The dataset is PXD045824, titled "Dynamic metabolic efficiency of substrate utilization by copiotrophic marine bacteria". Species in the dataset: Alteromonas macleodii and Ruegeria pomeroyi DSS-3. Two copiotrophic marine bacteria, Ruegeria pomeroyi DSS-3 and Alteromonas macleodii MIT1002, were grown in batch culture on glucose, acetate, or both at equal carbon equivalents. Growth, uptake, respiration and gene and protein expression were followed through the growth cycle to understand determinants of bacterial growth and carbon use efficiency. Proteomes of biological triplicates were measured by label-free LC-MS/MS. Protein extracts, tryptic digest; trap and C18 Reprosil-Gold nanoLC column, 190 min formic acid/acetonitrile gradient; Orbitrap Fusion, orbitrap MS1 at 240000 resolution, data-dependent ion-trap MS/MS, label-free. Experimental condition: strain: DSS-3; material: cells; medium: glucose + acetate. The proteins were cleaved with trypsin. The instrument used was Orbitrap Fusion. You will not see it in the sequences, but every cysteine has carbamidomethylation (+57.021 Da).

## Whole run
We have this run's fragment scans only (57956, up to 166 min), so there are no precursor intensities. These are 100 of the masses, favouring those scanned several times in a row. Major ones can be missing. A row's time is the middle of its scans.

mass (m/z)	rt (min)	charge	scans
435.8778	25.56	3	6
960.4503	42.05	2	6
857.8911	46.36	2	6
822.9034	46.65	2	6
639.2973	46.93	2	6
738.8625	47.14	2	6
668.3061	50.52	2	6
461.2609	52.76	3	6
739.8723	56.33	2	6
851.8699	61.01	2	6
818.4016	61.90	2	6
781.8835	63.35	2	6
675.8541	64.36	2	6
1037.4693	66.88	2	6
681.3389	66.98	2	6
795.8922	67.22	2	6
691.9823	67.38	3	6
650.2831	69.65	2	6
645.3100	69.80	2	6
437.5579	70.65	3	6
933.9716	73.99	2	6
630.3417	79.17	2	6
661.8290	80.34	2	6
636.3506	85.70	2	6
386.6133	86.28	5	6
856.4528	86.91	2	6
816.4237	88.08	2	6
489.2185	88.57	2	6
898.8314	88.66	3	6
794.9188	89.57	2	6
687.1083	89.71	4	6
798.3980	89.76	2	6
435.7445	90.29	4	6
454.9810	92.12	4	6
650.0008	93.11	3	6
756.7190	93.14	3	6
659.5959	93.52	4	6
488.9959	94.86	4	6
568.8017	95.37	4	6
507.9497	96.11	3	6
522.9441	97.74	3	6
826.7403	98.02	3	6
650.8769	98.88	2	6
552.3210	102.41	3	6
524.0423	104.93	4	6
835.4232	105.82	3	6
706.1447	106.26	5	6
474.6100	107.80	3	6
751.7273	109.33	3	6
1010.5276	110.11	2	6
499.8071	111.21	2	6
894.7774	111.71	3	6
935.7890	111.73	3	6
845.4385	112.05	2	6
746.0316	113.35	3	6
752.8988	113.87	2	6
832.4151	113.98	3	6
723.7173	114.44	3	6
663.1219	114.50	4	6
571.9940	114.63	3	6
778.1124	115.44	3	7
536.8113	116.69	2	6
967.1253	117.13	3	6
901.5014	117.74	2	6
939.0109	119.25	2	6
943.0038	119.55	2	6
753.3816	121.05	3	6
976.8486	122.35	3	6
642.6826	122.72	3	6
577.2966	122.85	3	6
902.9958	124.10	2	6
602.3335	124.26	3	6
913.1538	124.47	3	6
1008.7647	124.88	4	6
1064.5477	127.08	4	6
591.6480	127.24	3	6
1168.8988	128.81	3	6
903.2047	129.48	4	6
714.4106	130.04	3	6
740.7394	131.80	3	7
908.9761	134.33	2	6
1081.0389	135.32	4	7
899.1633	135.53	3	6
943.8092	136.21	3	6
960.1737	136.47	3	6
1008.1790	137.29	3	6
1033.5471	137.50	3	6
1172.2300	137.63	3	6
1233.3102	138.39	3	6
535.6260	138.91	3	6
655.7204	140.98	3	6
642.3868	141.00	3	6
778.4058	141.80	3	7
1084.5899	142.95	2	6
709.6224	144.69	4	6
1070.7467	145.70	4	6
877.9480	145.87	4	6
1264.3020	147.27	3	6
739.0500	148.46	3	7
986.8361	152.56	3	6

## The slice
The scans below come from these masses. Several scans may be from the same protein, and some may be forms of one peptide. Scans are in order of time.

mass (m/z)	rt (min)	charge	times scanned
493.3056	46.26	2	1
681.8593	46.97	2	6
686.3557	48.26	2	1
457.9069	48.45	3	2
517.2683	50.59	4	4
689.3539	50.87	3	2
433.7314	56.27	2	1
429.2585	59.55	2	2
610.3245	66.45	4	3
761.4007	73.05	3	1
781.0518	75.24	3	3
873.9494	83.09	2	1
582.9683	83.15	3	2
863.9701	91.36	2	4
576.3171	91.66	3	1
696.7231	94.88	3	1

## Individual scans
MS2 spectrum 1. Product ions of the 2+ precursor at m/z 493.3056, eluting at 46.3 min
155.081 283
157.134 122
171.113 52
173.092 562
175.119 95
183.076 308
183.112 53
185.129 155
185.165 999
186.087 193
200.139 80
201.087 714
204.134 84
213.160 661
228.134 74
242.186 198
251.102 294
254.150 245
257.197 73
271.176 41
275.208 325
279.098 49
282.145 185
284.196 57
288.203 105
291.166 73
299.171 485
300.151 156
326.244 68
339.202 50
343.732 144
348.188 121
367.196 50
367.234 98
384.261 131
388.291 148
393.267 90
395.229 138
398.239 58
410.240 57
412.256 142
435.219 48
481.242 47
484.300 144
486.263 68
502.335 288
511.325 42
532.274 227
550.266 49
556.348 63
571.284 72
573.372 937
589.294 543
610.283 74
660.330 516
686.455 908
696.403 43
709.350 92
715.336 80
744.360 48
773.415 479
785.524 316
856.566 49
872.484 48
Peak assignments:
275.208: y(2)
388.291: y(3)
502.335: y(4)
573.372: y(5)
686.455: y(6)
343.732: y(6) 2+
785.524: y(7)
393.267: y(7) 2+
856.566: y(8)
201.087: b(2)
257.197: y(2)-H2O
556.348: y(5)-NH3
183.076: b(2)-H2O
282.145: b(3)-H2O
395.229: b(4)-H2O
173.092: a(2)
484.300: parent-H2O 2+
157.134: int(LA-CO)
171.113: int(AV)
185.129: int(LA)
186.087: int(AN)
200.139: int(NL-CO)
228.134: int(NL)
242.186: int(LK)
284.196: int(AVL)
299.171: int(LAN)
398.239: int(VLAN)
412.256: int(LANL)
First choice: EAVLANLKK
Match probability: 99%
Protein: Iron-sulfur cluster carrier protein (SPO1803, Q5LSG5)
Another precursor seems to contribute: IVIAGPSGSGK (2+), giving y(2) 204.134, b(2) 213.160, y(3) 291.166, b(3) 326.244, y(4) 348.188, y(5) 435.219, y(6) 532.274, y(7) 589.294, y(8) 660.330, y(9) 773.415, y(10) 872.484

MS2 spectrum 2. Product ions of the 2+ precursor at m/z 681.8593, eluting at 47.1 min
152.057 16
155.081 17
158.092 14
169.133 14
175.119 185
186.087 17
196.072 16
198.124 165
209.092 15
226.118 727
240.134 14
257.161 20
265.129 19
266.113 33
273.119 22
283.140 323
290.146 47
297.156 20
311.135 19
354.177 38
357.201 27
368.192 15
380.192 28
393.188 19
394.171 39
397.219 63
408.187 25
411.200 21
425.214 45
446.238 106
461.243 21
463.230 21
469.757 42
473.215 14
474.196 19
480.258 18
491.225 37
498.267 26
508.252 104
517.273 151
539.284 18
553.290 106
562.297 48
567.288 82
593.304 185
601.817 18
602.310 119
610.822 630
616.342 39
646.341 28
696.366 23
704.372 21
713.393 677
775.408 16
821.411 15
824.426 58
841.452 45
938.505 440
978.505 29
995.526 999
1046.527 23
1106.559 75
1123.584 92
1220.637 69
Peak assignments:
175.119: y(1)
290.146: y(2)
446.238: y(4)
517.273: y(5)
616.342: y(6)
713.393: y(7)
357.201: y(7) 2+
841.452: y(8)
938.505: y(9)
469.757: y(9) 2+
995.526: y(10)
498.267: y(10) 2+
1123.584: y(11)
562.297: y(11) 2+
1220.637: y(12)
610.822: y(12) 2+
646.341: y(13) 2+
240.134: b(3)
368.192: b(4)
425.214: b(5)
158.092: y(1)-NH3
273.119: y(2)-NH3
696.366: y(7)-NH3
824.426: y(8)-NH3
461.243: y(9)-NH3 2+
978.505: y(10)-NH3
1106.559: y(11)-NH3
553.290: y(11)-H2O 2+
601.817: y(12)-H2O 2+
602.310: y(12)-NH3 2+
408.187: b(5)-NH3
397.219: a(5)
155.081: int(GP)
186.087: int(QG)
198.124: int(PQ-CO)
226.118: int(PQ)
283.140: int(PQG)
297.156: int(APQ)
354.177: int(APQG)
380.192: int(PQGP)
411.200: int(QGPQ)
508.252: int(PQGPQ)
539.284: int(PVAGVD)
First choice: AAPQGPQPVAGVDR
Match probability: 99%
Protein: Iron-sulfur cluster carrier protein (SPO1803, Q5LSG5)

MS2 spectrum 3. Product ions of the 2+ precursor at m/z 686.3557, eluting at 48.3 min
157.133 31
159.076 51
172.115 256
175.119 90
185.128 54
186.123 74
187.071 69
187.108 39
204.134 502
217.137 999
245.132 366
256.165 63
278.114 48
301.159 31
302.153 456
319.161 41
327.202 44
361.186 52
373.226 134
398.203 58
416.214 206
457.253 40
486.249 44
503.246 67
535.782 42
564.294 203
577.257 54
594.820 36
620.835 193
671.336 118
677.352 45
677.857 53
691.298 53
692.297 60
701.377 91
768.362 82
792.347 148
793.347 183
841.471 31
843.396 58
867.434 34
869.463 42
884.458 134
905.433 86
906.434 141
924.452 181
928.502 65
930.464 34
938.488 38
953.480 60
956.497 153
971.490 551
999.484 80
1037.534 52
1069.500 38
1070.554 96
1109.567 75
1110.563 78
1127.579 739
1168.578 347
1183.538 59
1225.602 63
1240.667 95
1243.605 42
Peak assignments:
204.134: y(2)
319.161: y(3)
416.214: y(4)
503.246: y(5)
671.336: y(7)
884.458: y(9)
971.490: y(10)
486.249: y(10) 2+
1070.554: y(11)
535.782: y(11) 2+
1127.579: y(12)
564.294: y(12) 2+
1240.667: y(13)
620.835: y(13) 2+
245.132: b(2)
302.153: b(3)
701.377: b(7)
869.463: b(9)
956.497: b(10)
1168.578: b(12)
1225.602: b(13)
186.123: y(2)-H2O
187.108: y(2)-NH3
398.203: y(4)-H2O
867.434: y(9)-NH3
953.480: y(10)-H2O
1109.567: y(12)-H2O
1110.563: y(12)-NH3
938.488: b(10)-H2O
217.137: a(2)
841.471: a(9)
928.502: a(10)
677.352: parent-H2O 2+
159.076: int(AS)
677.857: parent-H2O 2+ isotope
First choice: MLGVSGRPASPDGK
Match probability: 99%
Protein: Iron-sulfur cluster carrier protein (SPO1803, Q5LSG5)

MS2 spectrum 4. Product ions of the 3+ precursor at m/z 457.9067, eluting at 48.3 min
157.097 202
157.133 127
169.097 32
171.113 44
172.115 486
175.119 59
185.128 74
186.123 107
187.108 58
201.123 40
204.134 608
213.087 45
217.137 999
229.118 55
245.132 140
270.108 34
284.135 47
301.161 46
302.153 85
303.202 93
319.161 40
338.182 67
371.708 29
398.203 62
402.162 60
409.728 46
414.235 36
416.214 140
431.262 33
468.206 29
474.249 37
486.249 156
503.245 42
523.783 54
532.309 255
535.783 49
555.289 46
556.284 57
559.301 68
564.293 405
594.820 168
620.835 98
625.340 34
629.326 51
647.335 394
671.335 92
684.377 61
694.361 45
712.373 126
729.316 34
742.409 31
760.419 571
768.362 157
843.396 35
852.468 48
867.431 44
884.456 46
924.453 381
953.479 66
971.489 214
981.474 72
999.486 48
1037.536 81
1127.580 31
Same neutral mass as scan 3, in a different charge state and at about the same time. Shared peaks include that scan's y(7), y(9), y(10), y(10) 2+, y(11) 2+, y(12), y(12) 2+ and y(13) 2+.
Peak assignments:
204.134: y(2)
319.161: y(3)
416.214: y(4)
503.245: y(5)
671.335: y(7)
884.456: y(9)
971.489: y(10)
486.249: y(10) 2+
535.783: y(11) 2+
1127.580: y(12)
564.293: y(12) 2+
620.835: y(13) 2+
245.132: b(2)
302.153: b(3)
186.123: y(2)-H2O
187.108: y(2)-NH3
398.203: y(4)-H2O
867.431: y(9)-NH3
953.479: y(10)-H2O
555.289: y(12)-H2O 2+
217.137: a(2)
169.097: int(PA)
171.113: int(LG)
213.087: int(PD)
270.108: int(PDG)
301.161: int(SGR)
468.206: int(PASPD)
First choice: MLGVSGRPASPDGK
Match probability: 99%
Protein: Iron-sulfur cluster carrier protein (SPO1803, Q5LSG5)
Another precursor seems to contribute: GVLDTQGVK (2+), giving b(2) 157.097, y(3) 303.202, y(4) 431.262, y(5) 532.309, y(6) 647.335, y(7) 760.419

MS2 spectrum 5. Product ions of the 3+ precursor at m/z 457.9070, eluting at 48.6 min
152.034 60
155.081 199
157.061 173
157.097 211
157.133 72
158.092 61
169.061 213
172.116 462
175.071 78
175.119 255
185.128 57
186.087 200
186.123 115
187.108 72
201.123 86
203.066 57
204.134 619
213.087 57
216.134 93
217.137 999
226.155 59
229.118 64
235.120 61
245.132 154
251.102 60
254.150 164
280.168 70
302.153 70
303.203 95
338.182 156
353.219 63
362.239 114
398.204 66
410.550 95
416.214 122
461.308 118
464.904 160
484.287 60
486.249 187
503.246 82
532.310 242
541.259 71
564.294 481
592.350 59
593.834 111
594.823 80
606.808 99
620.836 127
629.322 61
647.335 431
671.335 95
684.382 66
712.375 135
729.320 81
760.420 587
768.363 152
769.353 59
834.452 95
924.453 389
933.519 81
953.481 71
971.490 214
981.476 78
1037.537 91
Same precursor as scan 4 and at about the same time. Recurring here: that scan's y(2), y(4), y(5), y(7), y(10), y(10) 2+, y(12) 2+ and y(13) 2+.
Peak assignments:
204.134: y(2)
416.214: y(4)
503.246: y(5)
671.335: y(7)
971.490: y(10)
486.249: y(10) 2+
564.294: y(12) 2+
620.836: y(13) 2+
245.132: b(2)
302.153: b(3)
186.123: y(2)-H2O
187.108: y(2)-NH3
398.204: y(4)-H2O
953.481: y(10)-H2O
217.137: a(2)
First choice: MLGVSGRPASPDGK
Match probability: 99%
Protein: Iron-sulfur cluster carrier protein (SPO1803, Q5LSG5)
Another precursor seems to contribute: GVLDTQGVK (2+), giving b(2) 157.097, y(3) 303.203, y(5) 532.310, y(6) 647.335, y(7) 760.420

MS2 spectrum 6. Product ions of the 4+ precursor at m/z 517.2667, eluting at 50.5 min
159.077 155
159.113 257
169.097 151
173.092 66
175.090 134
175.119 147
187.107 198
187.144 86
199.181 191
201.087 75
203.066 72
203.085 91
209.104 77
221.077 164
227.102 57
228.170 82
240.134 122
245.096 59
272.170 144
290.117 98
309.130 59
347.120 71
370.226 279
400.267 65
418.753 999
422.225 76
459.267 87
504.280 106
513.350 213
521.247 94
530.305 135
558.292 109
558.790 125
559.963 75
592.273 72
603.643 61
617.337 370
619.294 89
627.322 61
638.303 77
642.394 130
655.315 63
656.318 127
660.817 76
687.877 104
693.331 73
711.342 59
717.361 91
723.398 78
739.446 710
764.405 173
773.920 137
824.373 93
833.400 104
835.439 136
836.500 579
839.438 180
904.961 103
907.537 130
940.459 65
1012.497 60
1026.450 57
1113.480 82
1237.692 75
Peak assignments:
175.119: y(1)
272.170: y(2)
400.267: y(3)
513.350: y(4)
642.394: y(5)
739.446: y(6)
370.226: y(6) 2+
836.500: y(7)
418.753: y(7) 2+
907.537: y(8)
1237.692: y(11)
687.877: y(12) 2+
723.398: y(13) 2+
773.920: y(14) 2+
839.438: y(15) 2+
559.963: y(15) 3+
904.961: y(16) 2+
603.643: y(16) 3+
627.322: y(17) 3+
187.107: b(2)
169.097: b(2)-H2O
240.134: b(3)-H2O
159.113: a(2)
159.077: int(SA)
173.092: int(TA)
175.090: int(AM-CO)
203.066: int(SD)
203.085: int(AM)
209.104: int(AH)
227.102: int(PE)
290.117: int(SAM)
First choice: VSAMMTAHSDKAPPELKPR
Match probability: 99%
Protein: Iron-sulfur cluster carrier protein (SPO1803, Q5LSG5)

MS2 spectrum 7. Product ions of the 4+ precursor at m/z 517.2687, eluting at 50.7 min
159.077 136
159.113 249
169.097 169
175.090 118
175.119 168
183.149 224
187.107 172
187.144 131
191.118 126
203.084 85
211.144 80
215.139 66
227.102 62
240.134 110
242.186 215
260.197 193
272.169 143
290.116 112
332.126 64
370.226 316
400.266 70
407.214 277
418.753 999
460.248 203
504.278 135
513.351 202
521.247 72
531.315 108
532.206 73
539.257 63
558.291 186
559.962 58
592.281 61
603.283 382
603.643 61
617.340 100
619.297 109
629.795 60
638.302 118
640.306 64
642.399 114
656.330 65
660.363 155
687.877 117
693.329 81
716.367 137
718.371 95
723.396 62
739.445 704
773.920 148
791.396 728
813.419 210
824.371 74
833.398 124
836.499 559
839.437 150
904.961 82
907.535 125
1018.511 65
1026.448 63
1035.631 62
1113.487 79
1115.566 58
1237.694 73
Same precursor as scan 6 and at about the same time. The peaks in common include that scan's y(11), y(12) 2+, y(13) 2+, y(14) 2+, y(15) 2+, y(15) 3+, y(16) 2+ and y(16) 3+.
Peak assignments:
175.119: y(1)
272.169: y(2)
400.266: y(3)
513.351: y(4)
642.399: y(5)
739.445: y(6)
370.226: y(6) 2+
836.499: y(7)
418.753: y(7) 2+
907.535: y(8)
1035.631: y(9)
1237.694: y(11)
687.877: y(12) 2+
723.396: y(13) 2+
773.920: y(14) 2+
839.437: y(15) 2+
559.962: y(15) 3+
904.961: y(16) 2+
603.643: y(16) 3+
656.330: y(18) 3+
187.107: b(2)
169.097: b(2)-H2O
240.134: b(3)-H2O
159.113: a(2)
159.077: int(SA)
175.090: int(AM-CO)
203.084: int(AM)
227.102: int(PE)
242.186: int(LK)
290.116: int(SAM)
First choice: VSAMMTAHSDKAPPELKPR
Match probability: 99%
Protein: Iron-sulfur cluster carrier protein (SPO1803, Q5LSG5)

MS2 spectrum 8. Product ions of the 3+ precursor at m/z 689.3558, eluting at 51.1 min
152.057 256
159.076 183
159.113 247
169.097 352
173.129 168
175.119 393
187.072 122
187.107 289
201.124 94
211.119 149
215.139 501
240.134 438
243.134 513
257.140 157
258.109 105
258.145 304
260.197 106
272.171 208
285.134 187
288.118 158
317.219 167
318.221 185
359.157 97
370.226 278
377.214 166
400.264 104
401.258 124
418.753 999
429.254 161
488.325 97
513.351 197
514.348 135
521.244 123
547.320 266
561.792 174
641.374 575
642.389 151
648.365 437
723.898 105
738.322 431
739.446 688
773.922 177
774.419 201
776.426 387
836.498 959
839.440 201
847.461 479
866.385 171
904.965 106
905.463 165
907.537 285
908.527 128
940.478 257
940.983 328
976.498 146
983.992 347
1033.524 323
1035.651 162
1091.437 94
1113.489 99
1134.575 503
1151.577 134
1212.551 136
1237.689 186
The same neutral mass as scan 7, in a different charge state and at about the same time. The peaks in common include scan 7's y(6) 2+, y(7), y(7) 2+, y(8), y(11), y(14) 2+, y(15) 2+ and y(16) 2+.
Peak assignments:
175.119: y(1)
272.171: y(2)
400.264: y(3)
513.351: y(4)
642.389: y(5)
739.446: y(6)
370.226: y(6) 2+
836.498: y(7)
418.753: y(7) 2+
907.537: y(8)
1237.689: y(11)
773.922: y(14) 2+
839.440: y(15) 2+
904.965: y(16) 2+
940.478: y(17) 2+
983.992: y(18) 2+
187.107: b(2)
258.145: b(3)
169.097: b(2)-H2O
240.134: b(3)-H2O
1212.551: b(12)-H2O
159.113: a(2)
159.076: int(SA)
774.419: y(14) 2+ isotope
905.463: y(16) 2+ isotope
940.983: y(17) 2+ isotope
First choice: VSAMMTAHSDKAPPELKPR
Match probability: 99%
Protein: Iron-sulfur cluster carrier protein (SPO1803, Q5LSG5)
Another precursor seems to contribute: LETGEAQTGLTTR (2+), giving b(2) 243.134, y(3) 377.214, y(5) 547.320, y(6) 648.365, y(7) 776.426, y(8) 847.461, y(10) 1033.524, y(11) 1134.575

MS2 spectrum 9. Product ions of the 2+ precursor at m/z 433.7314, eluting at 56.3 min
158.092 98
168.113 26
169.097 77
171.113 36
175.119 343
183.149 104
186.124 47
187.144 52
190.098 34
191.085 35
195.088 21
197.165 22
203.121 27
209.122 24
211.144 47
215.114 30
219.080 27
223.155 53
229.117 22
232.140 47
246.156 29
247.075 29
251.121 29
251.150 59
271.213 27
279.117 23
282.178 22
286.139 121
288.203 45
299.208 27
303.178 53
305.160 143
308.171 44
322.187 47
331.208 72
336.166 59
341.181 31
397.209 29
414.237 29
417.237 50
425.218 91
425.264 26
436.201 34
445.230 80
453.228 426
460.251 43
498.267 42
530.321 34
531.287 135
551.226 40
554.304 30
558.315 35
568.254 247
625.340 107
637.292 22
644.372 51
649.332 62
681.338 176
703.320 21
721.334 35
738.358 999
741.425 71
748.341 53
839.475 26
Peak assignments:
175.119: y(1)
322.187: y(2)
453.228: y(3)
568.254: y(4)
681.338: y(5)
738.358: y(6)
186.124: b(2)
299.208: b(3)
414.237: b(4)
158.092: y(1)-NH3
305.160: y(2)-NH3
436.201: y(3)-NH3
551.226: y(4)-NH3
721.334: y(6)-NH3
168.113: b(2)-H2O
169.097: b(2)-NH3
282.178: b(3)-NH3
397.209: b(4)-NH3
271.213: a(3)
425.218: parent-NH3 2+
171.113: int(GI)
219.080: int(DM-CO)
229.117: int(ID)
247.075: int(DM)
251.121: int(MF-CO)
279.117: int(MF)
286.139: int(GID)
First choice: KGIDMFR
Match probability: 99%
Protein: Iron-sulfur cluster carrier protein (SPO1803, Q5LSG5)
Another precursor seems to contribute: HIGHIPIVEAGR (3+), giving y(2) 232.140, b(2) 251.150, y(3) 303.178, b(3) 308.171, b(4) 445.230, y(5) 531.287, b(5) 558.315, y(6) 644.372, y(7) 741.425

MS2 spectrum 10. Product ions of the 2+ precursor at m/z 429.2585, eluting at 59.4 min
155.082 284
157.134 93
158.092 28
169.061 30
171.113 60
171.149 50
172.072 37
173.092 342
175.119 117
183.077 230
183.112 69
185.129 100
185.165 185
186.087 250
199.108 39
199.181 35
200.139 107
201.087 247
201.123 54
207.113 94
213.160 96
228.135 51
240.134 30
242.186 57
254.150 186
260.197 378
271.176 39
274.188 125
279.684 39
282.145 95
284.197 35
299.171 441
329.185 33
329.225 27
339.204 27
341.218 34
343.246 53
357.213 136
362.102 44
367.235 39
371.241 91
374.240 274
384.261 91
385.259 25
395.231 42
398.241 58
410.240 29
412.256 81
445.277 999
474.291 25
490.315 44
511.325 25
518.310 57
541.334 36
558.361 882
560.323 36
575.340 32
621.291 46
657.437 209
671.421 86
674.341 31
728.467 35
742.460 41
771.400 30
Compared with scan 1, the neutral mass is about 128.09 Da lighter. Shared peaks include scan 1's b(2). Moved by the same mass, divided by the ion's charge: that scan's y(3) to 260.197 (y(2) here), y(4) to 374.240 (y(3) here), y(5) to 445.277 (y(4) here), y(6) to 558.361 (y(5) here), y(6) 2+ to 279.684 (y(5) 2+ here).
Peak assignments:
260.197: y(2)
374.240: y(3)
445.277: y(4)
558.361: y(5)
279.684: y(5) 2+
728.467: y(7)
201.087: b(2)
242.186: y(2)-H2O
357.213: y(3)-NH3
541.334: y(5)-NH3
183.077: b(2)-H2O
282.145: b(3)-H2O
395.231: b(4)-H2O
173.092: a(2)
157.134: int(LA-CO)
158.092: int(AN-CO)
171.113: int(AV)
185.129: int(LA)
185.165: int(VL-CO)
186.087: int(AN)
200.139: int(NL-CO)
213.160: int(VL)
228.135: int(NL)
284.197: int(AVL)
299.171: int(LAN)
398.241: int(VLAN)
412.256: int(LANL)
First choice: EAVLANLK
Match probability: 99%
Protein: Iron-sulfur cluster carrier protein (SPO1803, Q5LSG5)

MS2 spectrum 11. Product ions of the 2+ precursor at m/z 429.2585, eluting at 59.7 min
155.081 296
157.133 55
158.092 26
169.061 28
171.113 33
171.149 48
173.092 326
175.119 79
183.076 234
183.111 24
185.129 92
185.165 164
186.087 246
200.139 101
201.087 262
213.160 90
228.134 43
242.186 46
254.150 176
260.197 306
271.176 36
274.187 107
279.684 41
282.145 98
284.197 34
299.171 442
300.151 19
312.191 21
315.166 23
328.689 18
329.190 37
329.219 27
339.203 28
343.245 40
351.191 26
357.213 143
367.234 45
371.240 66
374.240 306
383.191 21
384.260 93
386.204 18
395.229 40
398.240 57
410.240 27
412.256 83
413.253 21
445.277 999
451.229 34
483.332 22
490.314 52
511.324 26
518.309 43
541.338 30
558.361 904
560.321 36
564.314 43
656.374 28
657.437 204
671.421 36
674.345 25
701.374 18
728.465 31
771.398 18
The same precursor as scan 10 and at about the same time. The peaks in common include that scan's b(2), y(2), y(3), y(4), y(5), y(5) 2+ and y(7).
Peak assignments:
260.197: y(2)
374.240: y(3)
445.277: y(4)
558.361: y(5)
279.684: y(5) 2+
329.219: y(6) 2+
728.465: y(7)
201.087: b(2)
242.186: y(2)-H2O
357.213: y(3)-NH3
541.338: y(5)-NH3
183.076: b(2)-H2O
282.145: b(3)-H2O
395.229: b(4)-H2O
173.092: a(2)
157.133: int(LA-CO)
158.092: int(AN-CO)
171.113: int(AV)
185.129: int(LA)
185.165: int(VL-CO)
186.087: int(AN)
200.139: int(NL-CO)
213.160: int(VL)
228.134: int(NL)
284.197: int(AVL)
299.171: int(LAN)
398.240: int(VLAN)
412.256: int(LANL)
First choice: EAVLANLK
Match probability: 99%
Protein: Iron-sulfur cluster carrier protein (SPO1803, Q5LSG5)

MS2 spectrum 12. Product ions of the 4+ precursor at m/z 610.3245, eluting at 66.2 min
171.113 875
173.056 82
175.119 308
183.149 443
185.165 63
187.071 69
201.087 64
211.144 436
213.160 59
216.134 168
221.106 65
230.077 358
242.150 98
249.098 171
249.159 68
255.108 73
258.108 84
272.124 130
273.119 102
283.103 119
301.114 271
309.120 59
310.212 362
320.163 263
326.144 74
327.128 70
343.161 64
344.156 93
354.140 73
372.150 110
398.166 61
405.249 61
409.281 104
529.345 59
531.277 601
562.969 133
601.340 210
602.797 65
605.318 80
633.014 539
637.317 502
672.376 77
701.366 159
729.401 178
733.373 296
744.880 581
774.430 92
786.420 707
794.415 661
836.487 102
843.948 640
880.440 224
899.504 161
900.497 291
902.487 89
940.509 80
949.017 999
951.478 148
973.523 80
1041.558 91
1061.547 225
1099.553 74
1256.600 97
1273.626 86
Peak assignments:
175.119: y(1)
1061.547: y(9)
531.277: y(9) 2+
1273.626: y(11)
637.317: y(11) 2+
701.366: y(12) 2+
744.880: y(13) 2+
794.415: y(14) 2+
843.948: y(15) 2+
562.969: y(15) 3+
900.497: y(16) 2+
949.017: y(17) 2+
633.014: y(17) 3+
1041.558: y(20) 2+
171.113: b(2)
242.150: b(3)
1256.600: y(11)-NH3
940.509: y(17)-NH3 2+
173.056: int(DG)
183.149: int(PI-CO)
185.165: int(IV-CO)
187.071: int(AD)
201.087: int(AE)
211.144: int(PI)
213.160: int(IV)
216.134: int(SK)
230.077: int(DGG)
258.108: int(AAD)
272.124: int(AEA)
301.114: int(ADGG)
310.212: int(PIV)
409.281: int(PIVV)
First choice: VAADGGAPIVVSKPDSPQAEAFRR
Match probability: 99%
Protein: Iron-sulfur cluster carrier protein (SPO1803, Q5LSG5)

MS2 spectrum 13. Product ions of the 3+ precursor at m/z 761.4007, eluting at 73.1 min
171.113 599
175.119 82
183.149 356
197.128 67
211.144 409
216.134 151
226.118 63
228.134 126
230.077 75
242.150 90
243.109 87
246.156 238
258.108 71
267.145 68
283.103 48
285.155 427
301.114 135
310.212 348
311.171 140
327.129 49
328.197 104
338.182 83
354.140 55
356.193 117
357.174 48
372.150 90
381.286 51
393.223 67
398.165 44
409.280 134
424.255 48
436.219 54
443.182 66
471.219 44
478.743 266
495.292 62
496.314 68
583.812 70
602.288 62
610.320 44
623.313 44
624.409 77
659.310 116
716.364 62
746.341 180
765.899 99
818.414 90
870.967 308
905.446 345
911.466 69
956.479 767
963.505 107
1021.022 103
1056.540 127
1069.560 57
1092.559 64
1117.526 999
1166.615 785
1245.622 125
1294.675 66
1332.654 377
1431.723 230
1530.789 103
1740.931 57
Against scan 12, the neutral mass is about 156.09 Da lighter. Recurring here: scan 12's b(2), b(3) and y(1). Shifted by that mass, divided by the ion's charge: that scan's y(9) to 905.446 (y(8) here), y(11) to 1117.526 (y(10) here), y(12) 2+ to 623.313 (y(11) 2+ here), y(14) 2+ to 716.364 (y(13) 2+ here), y(15) 2+ to 765.899 (y(14) 2+ here).
Peak assignments:
175.119: y(1)
393.223: y(3)
818.414: y(7)
905.446: y(8)
1117.526: y(10)
1245.622: y(11)
623.313: y(11) 2+
1332.654: y(12)
1431.723: y(13)
716.364: y(13) 2+
1530.789: y(14)
765.899: y(14) 2+
1740.931: y(16)
870.967: y(16) 2+
963.505: y(19) 2+
1021.022: y(20) 2+
1056.540: y(21) 2+
171.113: b(2)
242.150: b(3)
357.174: b(4)
471.219: b(6)
226.118: int(GAP)
230.077: int(DGG)
258.108: int(AAD)
301.114: int(ADGG)
310.212: int(PIV)
409.280: int(PIVV)
496.314: int(PIVVS)
624.409: int(PIVVSK)
First choice: VAADGGAPIVVSKPDSPQAEAFR
Match probability: 99%
Protein: Iron-sulfur cluster carrier protein (SPO1803, Q5LSG5)

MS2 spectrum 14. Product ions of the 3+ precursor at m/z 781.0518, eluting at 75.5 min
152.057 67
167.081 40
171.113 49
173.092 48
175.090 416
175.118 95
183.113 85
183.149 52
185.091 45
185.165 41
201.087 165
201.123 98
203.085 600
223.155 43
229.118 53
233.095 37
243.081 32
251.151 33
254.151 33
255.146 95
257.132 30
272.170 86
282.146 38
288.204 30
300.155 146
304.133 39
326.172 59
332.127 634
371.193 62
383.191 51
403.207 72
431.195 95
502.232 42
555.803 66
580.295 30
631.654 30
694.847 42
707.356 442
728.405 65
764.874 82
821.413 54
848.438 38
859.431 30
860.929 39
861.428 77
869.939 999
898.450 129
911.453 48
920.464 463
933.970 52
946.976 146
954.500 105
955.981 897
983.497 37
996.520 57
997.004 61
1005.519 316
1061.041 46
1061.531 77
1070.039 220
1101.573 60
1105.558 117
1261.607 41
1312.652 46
Peak assignments:
175.118: y(1)
272.170: y(2)
728.405: y(6)
954.500: y(8)
555.803: y(9) 2+
707.356: y(12) 2+
764.874: y(13) 2+
821.413: y(14) 2+
869.939: y(15) 2+
920.464: y(16) 2+
955.981: y(17) 2+
1005.519: y(18) 2+
1070.039: y(19) 2+
1105.558: y(20) 2+
203.085: b(2)
332.127: b(3)
431.195: b(4)
502.232: b(5)
255.146: y(2)-NH3
860.929: y(15)-H2O 2+
861.428: y(15)-NH3 2+
911.453: y(16)-H2O 2+
946.976: y(17)-H2O 2+
997.004: y(18)-NH3 2+
1061.041: y(19)-H2O 2+
1061.531: y(19)-NH3 2+
175.090: a(2)
304.133: a(3)
171.113: int(VA)
173.092: int(AT)
201.087: int(AE)
201.123: int(EV-CO)
229.118: int(EV)
282.146: int(AEV-H2O)
300.155: int(AEV)
326.172: int(PLD)
371.193: int(AEVA)
First choice: MAEVATPLDSSERPEQNLTPR
Match probability: 99%
Protein: DNA-binding response regulator, LuxR family (SPO2369, Q5LQW4)

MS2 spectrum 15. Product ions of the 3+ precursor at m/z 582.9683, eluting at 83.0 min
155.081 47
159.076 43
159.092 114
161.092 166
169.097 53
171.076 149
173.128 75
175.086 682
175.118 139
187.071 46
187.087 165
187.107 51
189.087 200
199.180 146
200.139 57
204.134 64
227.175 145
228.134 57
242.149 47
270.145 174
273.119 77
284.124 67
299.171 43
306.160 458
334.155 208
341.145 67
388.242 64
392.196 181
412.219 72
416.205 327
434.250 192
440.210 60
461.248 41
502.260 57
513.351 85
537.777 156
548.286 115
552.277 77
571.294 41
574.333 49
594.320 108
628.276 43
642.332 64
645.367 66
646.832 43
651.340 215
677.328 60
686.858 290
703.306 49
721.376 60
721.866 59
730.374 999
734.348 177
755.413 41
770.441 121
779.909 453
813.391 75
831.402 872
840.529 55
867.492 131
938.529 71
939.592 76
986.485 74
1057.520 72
Peak assignments:
175.118: y(1)
388.242: y(3)
502.260: y(9) 2+
537.777: y(10) 2+
594.320: y(11) 2+
651.340: y(12) 2+
686.858: y(13) 2+
730.374: y(14) 2+
779.909: y(15) 2+
189.087: b(2)
571.294: y(5)-NH3
642.332: y(6)-NH3
755.413: y(7)-NH3
986.485: y(9)-NH3
1057.520: y(10)-NH3
721.376: y(14)-H2O 2+
721.866: y(14)-NH3 2+
171.076: b(2)-H2O
270.145: b(3)-H2O
161.092: a(2)
273.119: int(SAN)
299.171: int(ANL)
First choice: STVSANLACALAAEGRR
Match probability: 99%
Protein: Iron-sulfur cluster carrier protein (SPO1803, Q5LSG5)
Another precursor seems to contribute: FWPGEGVGMGK (2+), giving y(2) 204.134, b(2) 334.155, y(4) 392.196, y(6) 548.286, y(7) 677.328, y(8) 734.348, y(9) 831.402

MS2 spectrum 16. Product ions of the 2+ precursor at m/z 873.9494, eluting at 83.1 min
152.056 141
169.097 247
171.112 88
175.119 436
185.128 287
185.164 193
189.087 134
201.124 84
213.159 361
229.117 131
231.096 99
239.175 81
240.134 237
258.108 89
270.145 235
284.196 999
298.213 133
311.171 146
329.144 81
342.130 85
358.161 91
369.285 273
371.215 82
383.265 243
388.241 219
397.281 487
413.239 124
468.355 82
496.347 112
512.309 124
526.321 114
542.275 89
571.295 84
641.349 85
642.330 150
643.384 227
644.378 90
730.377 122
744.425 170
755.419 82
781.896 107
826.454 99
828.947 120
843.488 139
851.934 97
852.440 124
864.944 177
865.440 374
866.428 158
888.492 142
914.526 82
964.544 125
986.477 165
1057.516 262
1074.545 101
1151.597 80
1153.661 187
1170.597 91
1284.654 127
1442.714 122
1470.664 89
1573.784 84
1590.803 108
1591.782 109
Same neutral mass as scan 15, at another charge and at about the same time. The peaks in common include scan 15's b(2), y(1), y(3) and y(14) 2+.
Peak assignments:
175.119: y(1)
388.241: y(3)
843.488: y(8)
1074.545: y(10)
730.377: y(14) 2+
189.087: b(2)
371.215: y(3)-NH3
571.295: y(5)-NH3
641.349: y(6)-H2O
642.330: y(6)-NH3
755.419: y(7)-NH3
826.454: y(8)-NH3
413.239: y(8)-H2O 2+
986.477: y(9)-NH3
1057.516: y(10)-NH3
1170.597: y(11)-NH3
1284.654: y(12)-NH3
1442.714: y(14)-NH3
270.145: b(3)-H2O
864.944: parent-H2O 2+
865.440: parent-NH3 2+
258.108: int(AEG)
329.144: int(AAEG)
First choice: STVSANLACALAAEGRR
Match probability: 90%
Protein: Iron-sulfur cluster carrier protein (SPO1803, Q5LSG5)

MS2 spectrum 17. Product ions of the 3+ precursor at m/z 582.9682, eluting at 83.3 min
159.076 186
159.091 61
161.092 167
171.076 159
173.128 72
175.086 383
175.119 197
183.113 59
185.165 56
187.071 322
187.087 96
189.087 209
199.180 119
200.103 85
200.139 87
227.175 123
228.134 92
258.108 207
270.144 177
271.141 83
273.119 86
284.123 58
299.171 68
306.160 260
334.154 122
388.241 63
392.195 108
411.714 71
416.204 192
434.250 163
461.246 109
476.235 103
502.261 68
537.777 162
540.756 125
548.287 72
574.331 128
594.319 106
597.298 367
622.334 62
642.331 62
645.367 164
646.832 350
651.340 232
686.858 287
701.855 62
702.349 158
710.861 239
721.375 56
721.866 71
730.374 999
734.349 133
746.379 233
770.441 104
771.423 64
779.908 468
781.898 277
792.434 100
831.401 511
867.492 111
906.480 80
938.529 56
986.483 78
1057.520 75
The same precursor as scan 15 and at about the same time. Recurring here: that scan's y(3), y(9) 2+, y(10) 2+, y(11) 2+, y(12) 2+, y(13) 2+, y(14) 2+ and y(15) 2+.
Peak assignments:
175.119: y(1)
388.241: y(3)
502.261: y(9) 2+
537.777: y(10) 2+
594.319: y(11) 2+
651.340: y(12) 2+
686.858: y(13) 2+
730.374: y(14) 2+
779.908: y(15) 2+
189.087: b(2)
642.331: y(6)-NH3
986.483: y(9)-NH3
1057.520: y(10)-NH3
721.375: y(14)-H2O 2+
721.866: y(14)-NH3 2+
171.076: b(2)-H2O
270.144: b(3)-H2O
161.092: a(2)
258.108: int(AEG)
273.119: int(SAN)
299.171: int(ANL)
First choice: STVSANLACALAAEGRR
Match probability: 99%
Protein: Iron-sulfur cluster carrier protein (SPO1803, Q5LSG5)
Another precursor seems to contribute: FWPGEGVGMGK (2+), giving b(2) 334.154, y(4) 392.195, y(6) 548.287, y(8) 734.349, y(9) 831.401

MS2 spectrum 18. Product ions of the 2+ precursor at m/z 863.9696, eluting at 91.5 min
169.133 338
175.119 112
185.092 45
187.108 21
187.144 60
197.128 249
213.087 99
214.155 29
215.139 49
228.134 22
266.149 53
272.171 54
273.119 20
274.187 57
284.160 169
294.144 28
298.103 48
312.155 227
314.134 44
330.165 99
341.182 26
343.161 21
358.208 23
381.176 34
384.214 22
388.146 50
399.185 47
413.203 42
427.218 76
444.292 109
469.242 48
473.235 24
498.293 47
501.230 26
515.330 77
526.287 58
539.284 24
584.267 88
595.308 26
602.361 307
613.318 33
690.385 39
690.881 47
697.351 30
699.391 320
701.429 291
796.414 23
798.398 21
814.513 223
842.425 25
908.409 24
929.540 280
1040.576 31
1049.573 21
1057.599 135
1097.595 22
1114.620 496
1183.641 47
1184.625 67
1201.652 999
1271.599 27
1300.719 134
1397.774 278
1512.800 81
Peak assignments:
175.119: y(1)
274.187: y(2)
444.292: y(4)
515.330: y(5)
602.361: y(6)
701.429: y(7)
814.513: y(8)
929.540: y(9)
1057.599: y(10)
1114.620: y(11)
1201.652: y(12)
1300.719: y(13)
1397.774: y(14)
699.391: y(14) 2+
1512.800: y(15)
215.139: b(2)
330.165: b(3)
427.218: b(4)
526.287: b(5)
613.318: b(6)
798.398: b(8)
1040.576: y(10)-NH3
1097.595: y(11)-NH3
1183.641: y(12)-H2O
1184.625: y(12)-NH3
690.385: y(14)-H2O 2+
690.881: y(14)-NH3 2+
197.128: b(2)-H2O
312.155: b(3)-H2O
595.308: b(6)-H2O
187.144: a(2)
498.293: a(5)
185.092: int(DP-CO)
187.108: int(VS)
213.087: int(DP)
266.149: int(PVS-H2O)
273.119: int(SGQ)
284.160: int(PVS)
314.134: int(TDP)
341.182: int(PVSG)
388.146: int(SGQD)
399.185: int(DPVS)
413.203: int(TDPV)
469.242: int(PVSGQ)
584.267: int(PVSGQD)
First choice: ITDPVSGQDIVSAGIVR
Match probability: 99%
Protein: Iron-sulfur cluster carrier protein (SPO1803, Q5LSG5)

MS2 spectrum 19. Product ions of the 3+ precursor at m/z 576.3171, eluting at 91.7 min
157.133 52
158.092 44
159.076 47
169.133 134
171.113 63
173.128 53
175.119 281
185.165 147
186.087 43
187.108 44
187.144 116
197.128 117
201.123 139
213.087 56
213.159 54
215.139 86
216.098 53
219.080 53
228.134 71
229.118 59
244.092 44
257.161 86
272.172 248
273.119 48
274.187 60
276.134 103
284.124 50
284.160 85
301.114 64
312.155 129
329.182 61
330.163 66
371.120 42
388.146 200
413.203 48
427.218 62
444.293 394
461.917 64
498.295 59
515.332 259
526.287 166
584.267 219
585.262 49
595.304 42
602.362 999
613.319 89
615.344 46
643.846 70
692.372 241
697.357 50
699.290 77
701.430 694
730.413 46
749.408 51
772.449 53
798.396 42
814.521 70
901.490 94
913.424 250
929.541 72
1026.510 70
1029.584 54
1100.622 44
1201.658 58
The same neutral mass as scan 18, at another charge and at about the same time. The peaks in common include that scan's y(2), y(4), y(5), y(6), y(7), y(8), y(9) and y(12).
Peak assignments:
175.119: y(1)
274.187: y(2)
444.293: y(4)
515.332: y(5)
602.362: y(6)
701.430: y(7)
814.521: y(8)
929.541: y(9)
1201.658: y(12)
215.139: b(2)
330.163: b(3)
427.218: b(4)
526.287: b(5)
613.319: b(6)
798.396: b(8)
913.424: b(9)
1026.510: b(10)
158.092: y(1)-NH3
257.161: y(2)-NH3
197.128: b(2)-H2O
312.155: b(3)-H2O
595.304: b(6)-H2O
187.144: a(2)
498.295: a(5)
159.076: int(SA)
171.113: int(GI)
185.165: int(IV-CO)
186.087: int(GQ)
187.108: int(VS)
201.123: int(DI-CO)
213.087: int(DP)
213.159: int(IV)
216.098: int(SAG)
229.118: int(DI)
244.092: int(QD)
273.119: int(SGQ)
284.160: int(PVS)
301.114: int(GQD)
329.182: int(SAGI)
388.146: int(SGQD)
413.203: int(TDPV)
584.267: int(PVSGQD)
First choice: ITDPVSGQDIVSAGIVR
Match probability: 99%
Protein: Iron-sulfur cluster carrier protein (SPO1803, Q5LSG5)
Another precursor seems to contribute: AGFAPGEAKENWAILR (3+), giving b(3) 276.134, y(6) 772.449, y(7) 901.490, y(8) 1029.584, y(9) 1100.622

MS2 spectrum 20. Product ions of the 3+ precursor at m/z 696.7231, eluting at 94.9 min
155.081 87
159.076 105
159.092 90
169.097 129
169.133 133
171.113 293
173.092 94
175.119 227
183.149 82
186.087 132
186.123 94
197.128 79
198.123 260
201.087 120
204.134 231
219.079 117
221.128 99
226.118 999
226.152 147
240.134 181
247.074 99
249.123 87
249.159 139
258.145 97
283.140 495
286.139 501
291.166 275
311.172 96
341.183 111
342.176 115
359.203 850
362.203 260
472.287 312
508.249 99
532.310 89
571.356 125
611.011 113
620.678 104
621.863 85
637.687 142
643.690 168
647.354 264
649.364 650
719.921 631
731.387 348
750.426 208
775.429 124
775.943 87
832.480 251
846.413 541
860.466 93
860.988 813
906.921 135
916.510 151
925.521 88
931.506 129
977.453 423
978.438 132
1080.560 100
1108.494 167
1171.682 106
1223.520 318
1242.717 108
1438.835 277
Relative to scan 2, this peptide measures about 725.44 Da heavier. The peaks in common include scan 2's b(3). Shifted by that mass, divided by the ion's charge: scan 2's y(4) to 1171.682 (y(12) here), y(5) to 1242.717 (y(13) here), y(7) to 1438.835 (y(15) here), y(7) 2+ to 719.921 (y(15) 2+ here), y(9) 2+ to 832.480 (y(17) 2+ here).
Peak assignments:
204.134: y(2)
291.166: y(3)
362.203: y(4)
532.310: y(6)
1171.682: y(12)
1242.717: y(13)
621.863: y(13) 2+
1438.835: y(15)
719.921: y(15) 2+
832.480: y(17) 2+
860.988: y(18) 2+
649.364: y(20) 3+
240.134: b(3)
186.123: y(2)-H2O
173.092: y(4)-NH3 2+
258.145: y(6)-NH3 2+
916.510: y(19)-NH3 2+
283.140: int(PQG)
508.249: int(PQGPQ)
First choice: AAPQGPQPVAGVDRIVAVASGK
Match probability: 90%
Protein: Iron-sulfur cluster carrier protein (SPO1803, Q5LSG5)

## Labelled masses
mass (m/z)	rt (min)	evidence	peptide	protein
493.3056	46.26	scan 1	EAVLANLKK	Iron-sulfur cluster carrier protein (Q5LSG5)
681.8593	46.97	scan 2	AAPQGPQPVAGVDR	Iron-sulfur cluster carrier protein (Q5LSG5)
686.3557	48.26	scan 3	MLGVSGRPASPDGK	Iron-sulfur cluster carrier protein (Q5LSG5)
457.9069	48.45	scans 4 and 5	MLGVSGRPASPDGK	Iron-sulfur cluster carrier protein (Q5LSG5)
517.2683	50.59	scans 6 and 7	VSAMMTAHSDKAPPELKPR	Iron-sulfur cluster carrier protein (Q5LSG5)
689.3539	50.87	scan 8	VSAMMTAHSDKAPPELKPR	Iron-sulfur cluster carrier protein (Q5LSG5)
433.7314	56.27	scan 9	KGIDMFR	Iron-sulfur cluster carrier protein (Q5LSG5)
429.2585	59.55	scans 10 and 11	EAVLANLK	Iron-sulfur cluster carrier protein (Q5LSG5)
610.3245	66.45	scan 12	VAADGGAPIVVSKPDSPQAEAFRR	Iron-sulfur cluster carrier protein (Q5LSG5)
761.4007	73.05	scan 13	VAADGGAPIVVSKPDSPQAEAFR	Iron-sulfur cluster carrier protein (Q5LSG5)
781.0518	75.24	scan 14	MAEVATPLDSSERPEQNLTPR	DNA-binding response regulator, LuxR family (Q5LQW4)
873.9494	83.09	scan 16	STVSANLACALAAEGRR	Iron-sulfur cluster carrier protein (Q5LSG5)
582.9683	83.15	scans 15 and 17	STVSANLACALAAEGRR	Iron-sulfur cluster carrier protein (Q5LSG5)
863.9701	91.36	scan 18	ITDPVSGQDIVSAGIVR	Iron-sulfur cluster carrier protein (Q5LSG5)
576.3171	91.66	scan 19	ITDPVSGQDIVSAGIVR	Iron-sulfur cluster carrier protein (Q5LSG5)
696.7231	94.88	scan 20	AAPQGPQPVAGVDRIVAVASGK	Iron-sulfur cluster carrier protein (Q5LSG5)

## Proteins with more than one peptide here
- Scans 1, 2, 3, 4, 5, 6, 7, 8, 9, 10, 11, 12, 13, 15, 16, 17, 18, 19 and 20: 11 peptides of Iron-sulfur cluster carrier protein (SPO1803, Q5LSG5). These scans cover residues 5-30, 73-91, 94-115, 121-137, 153-166, 257-263 and 319-342 of its 353 residues.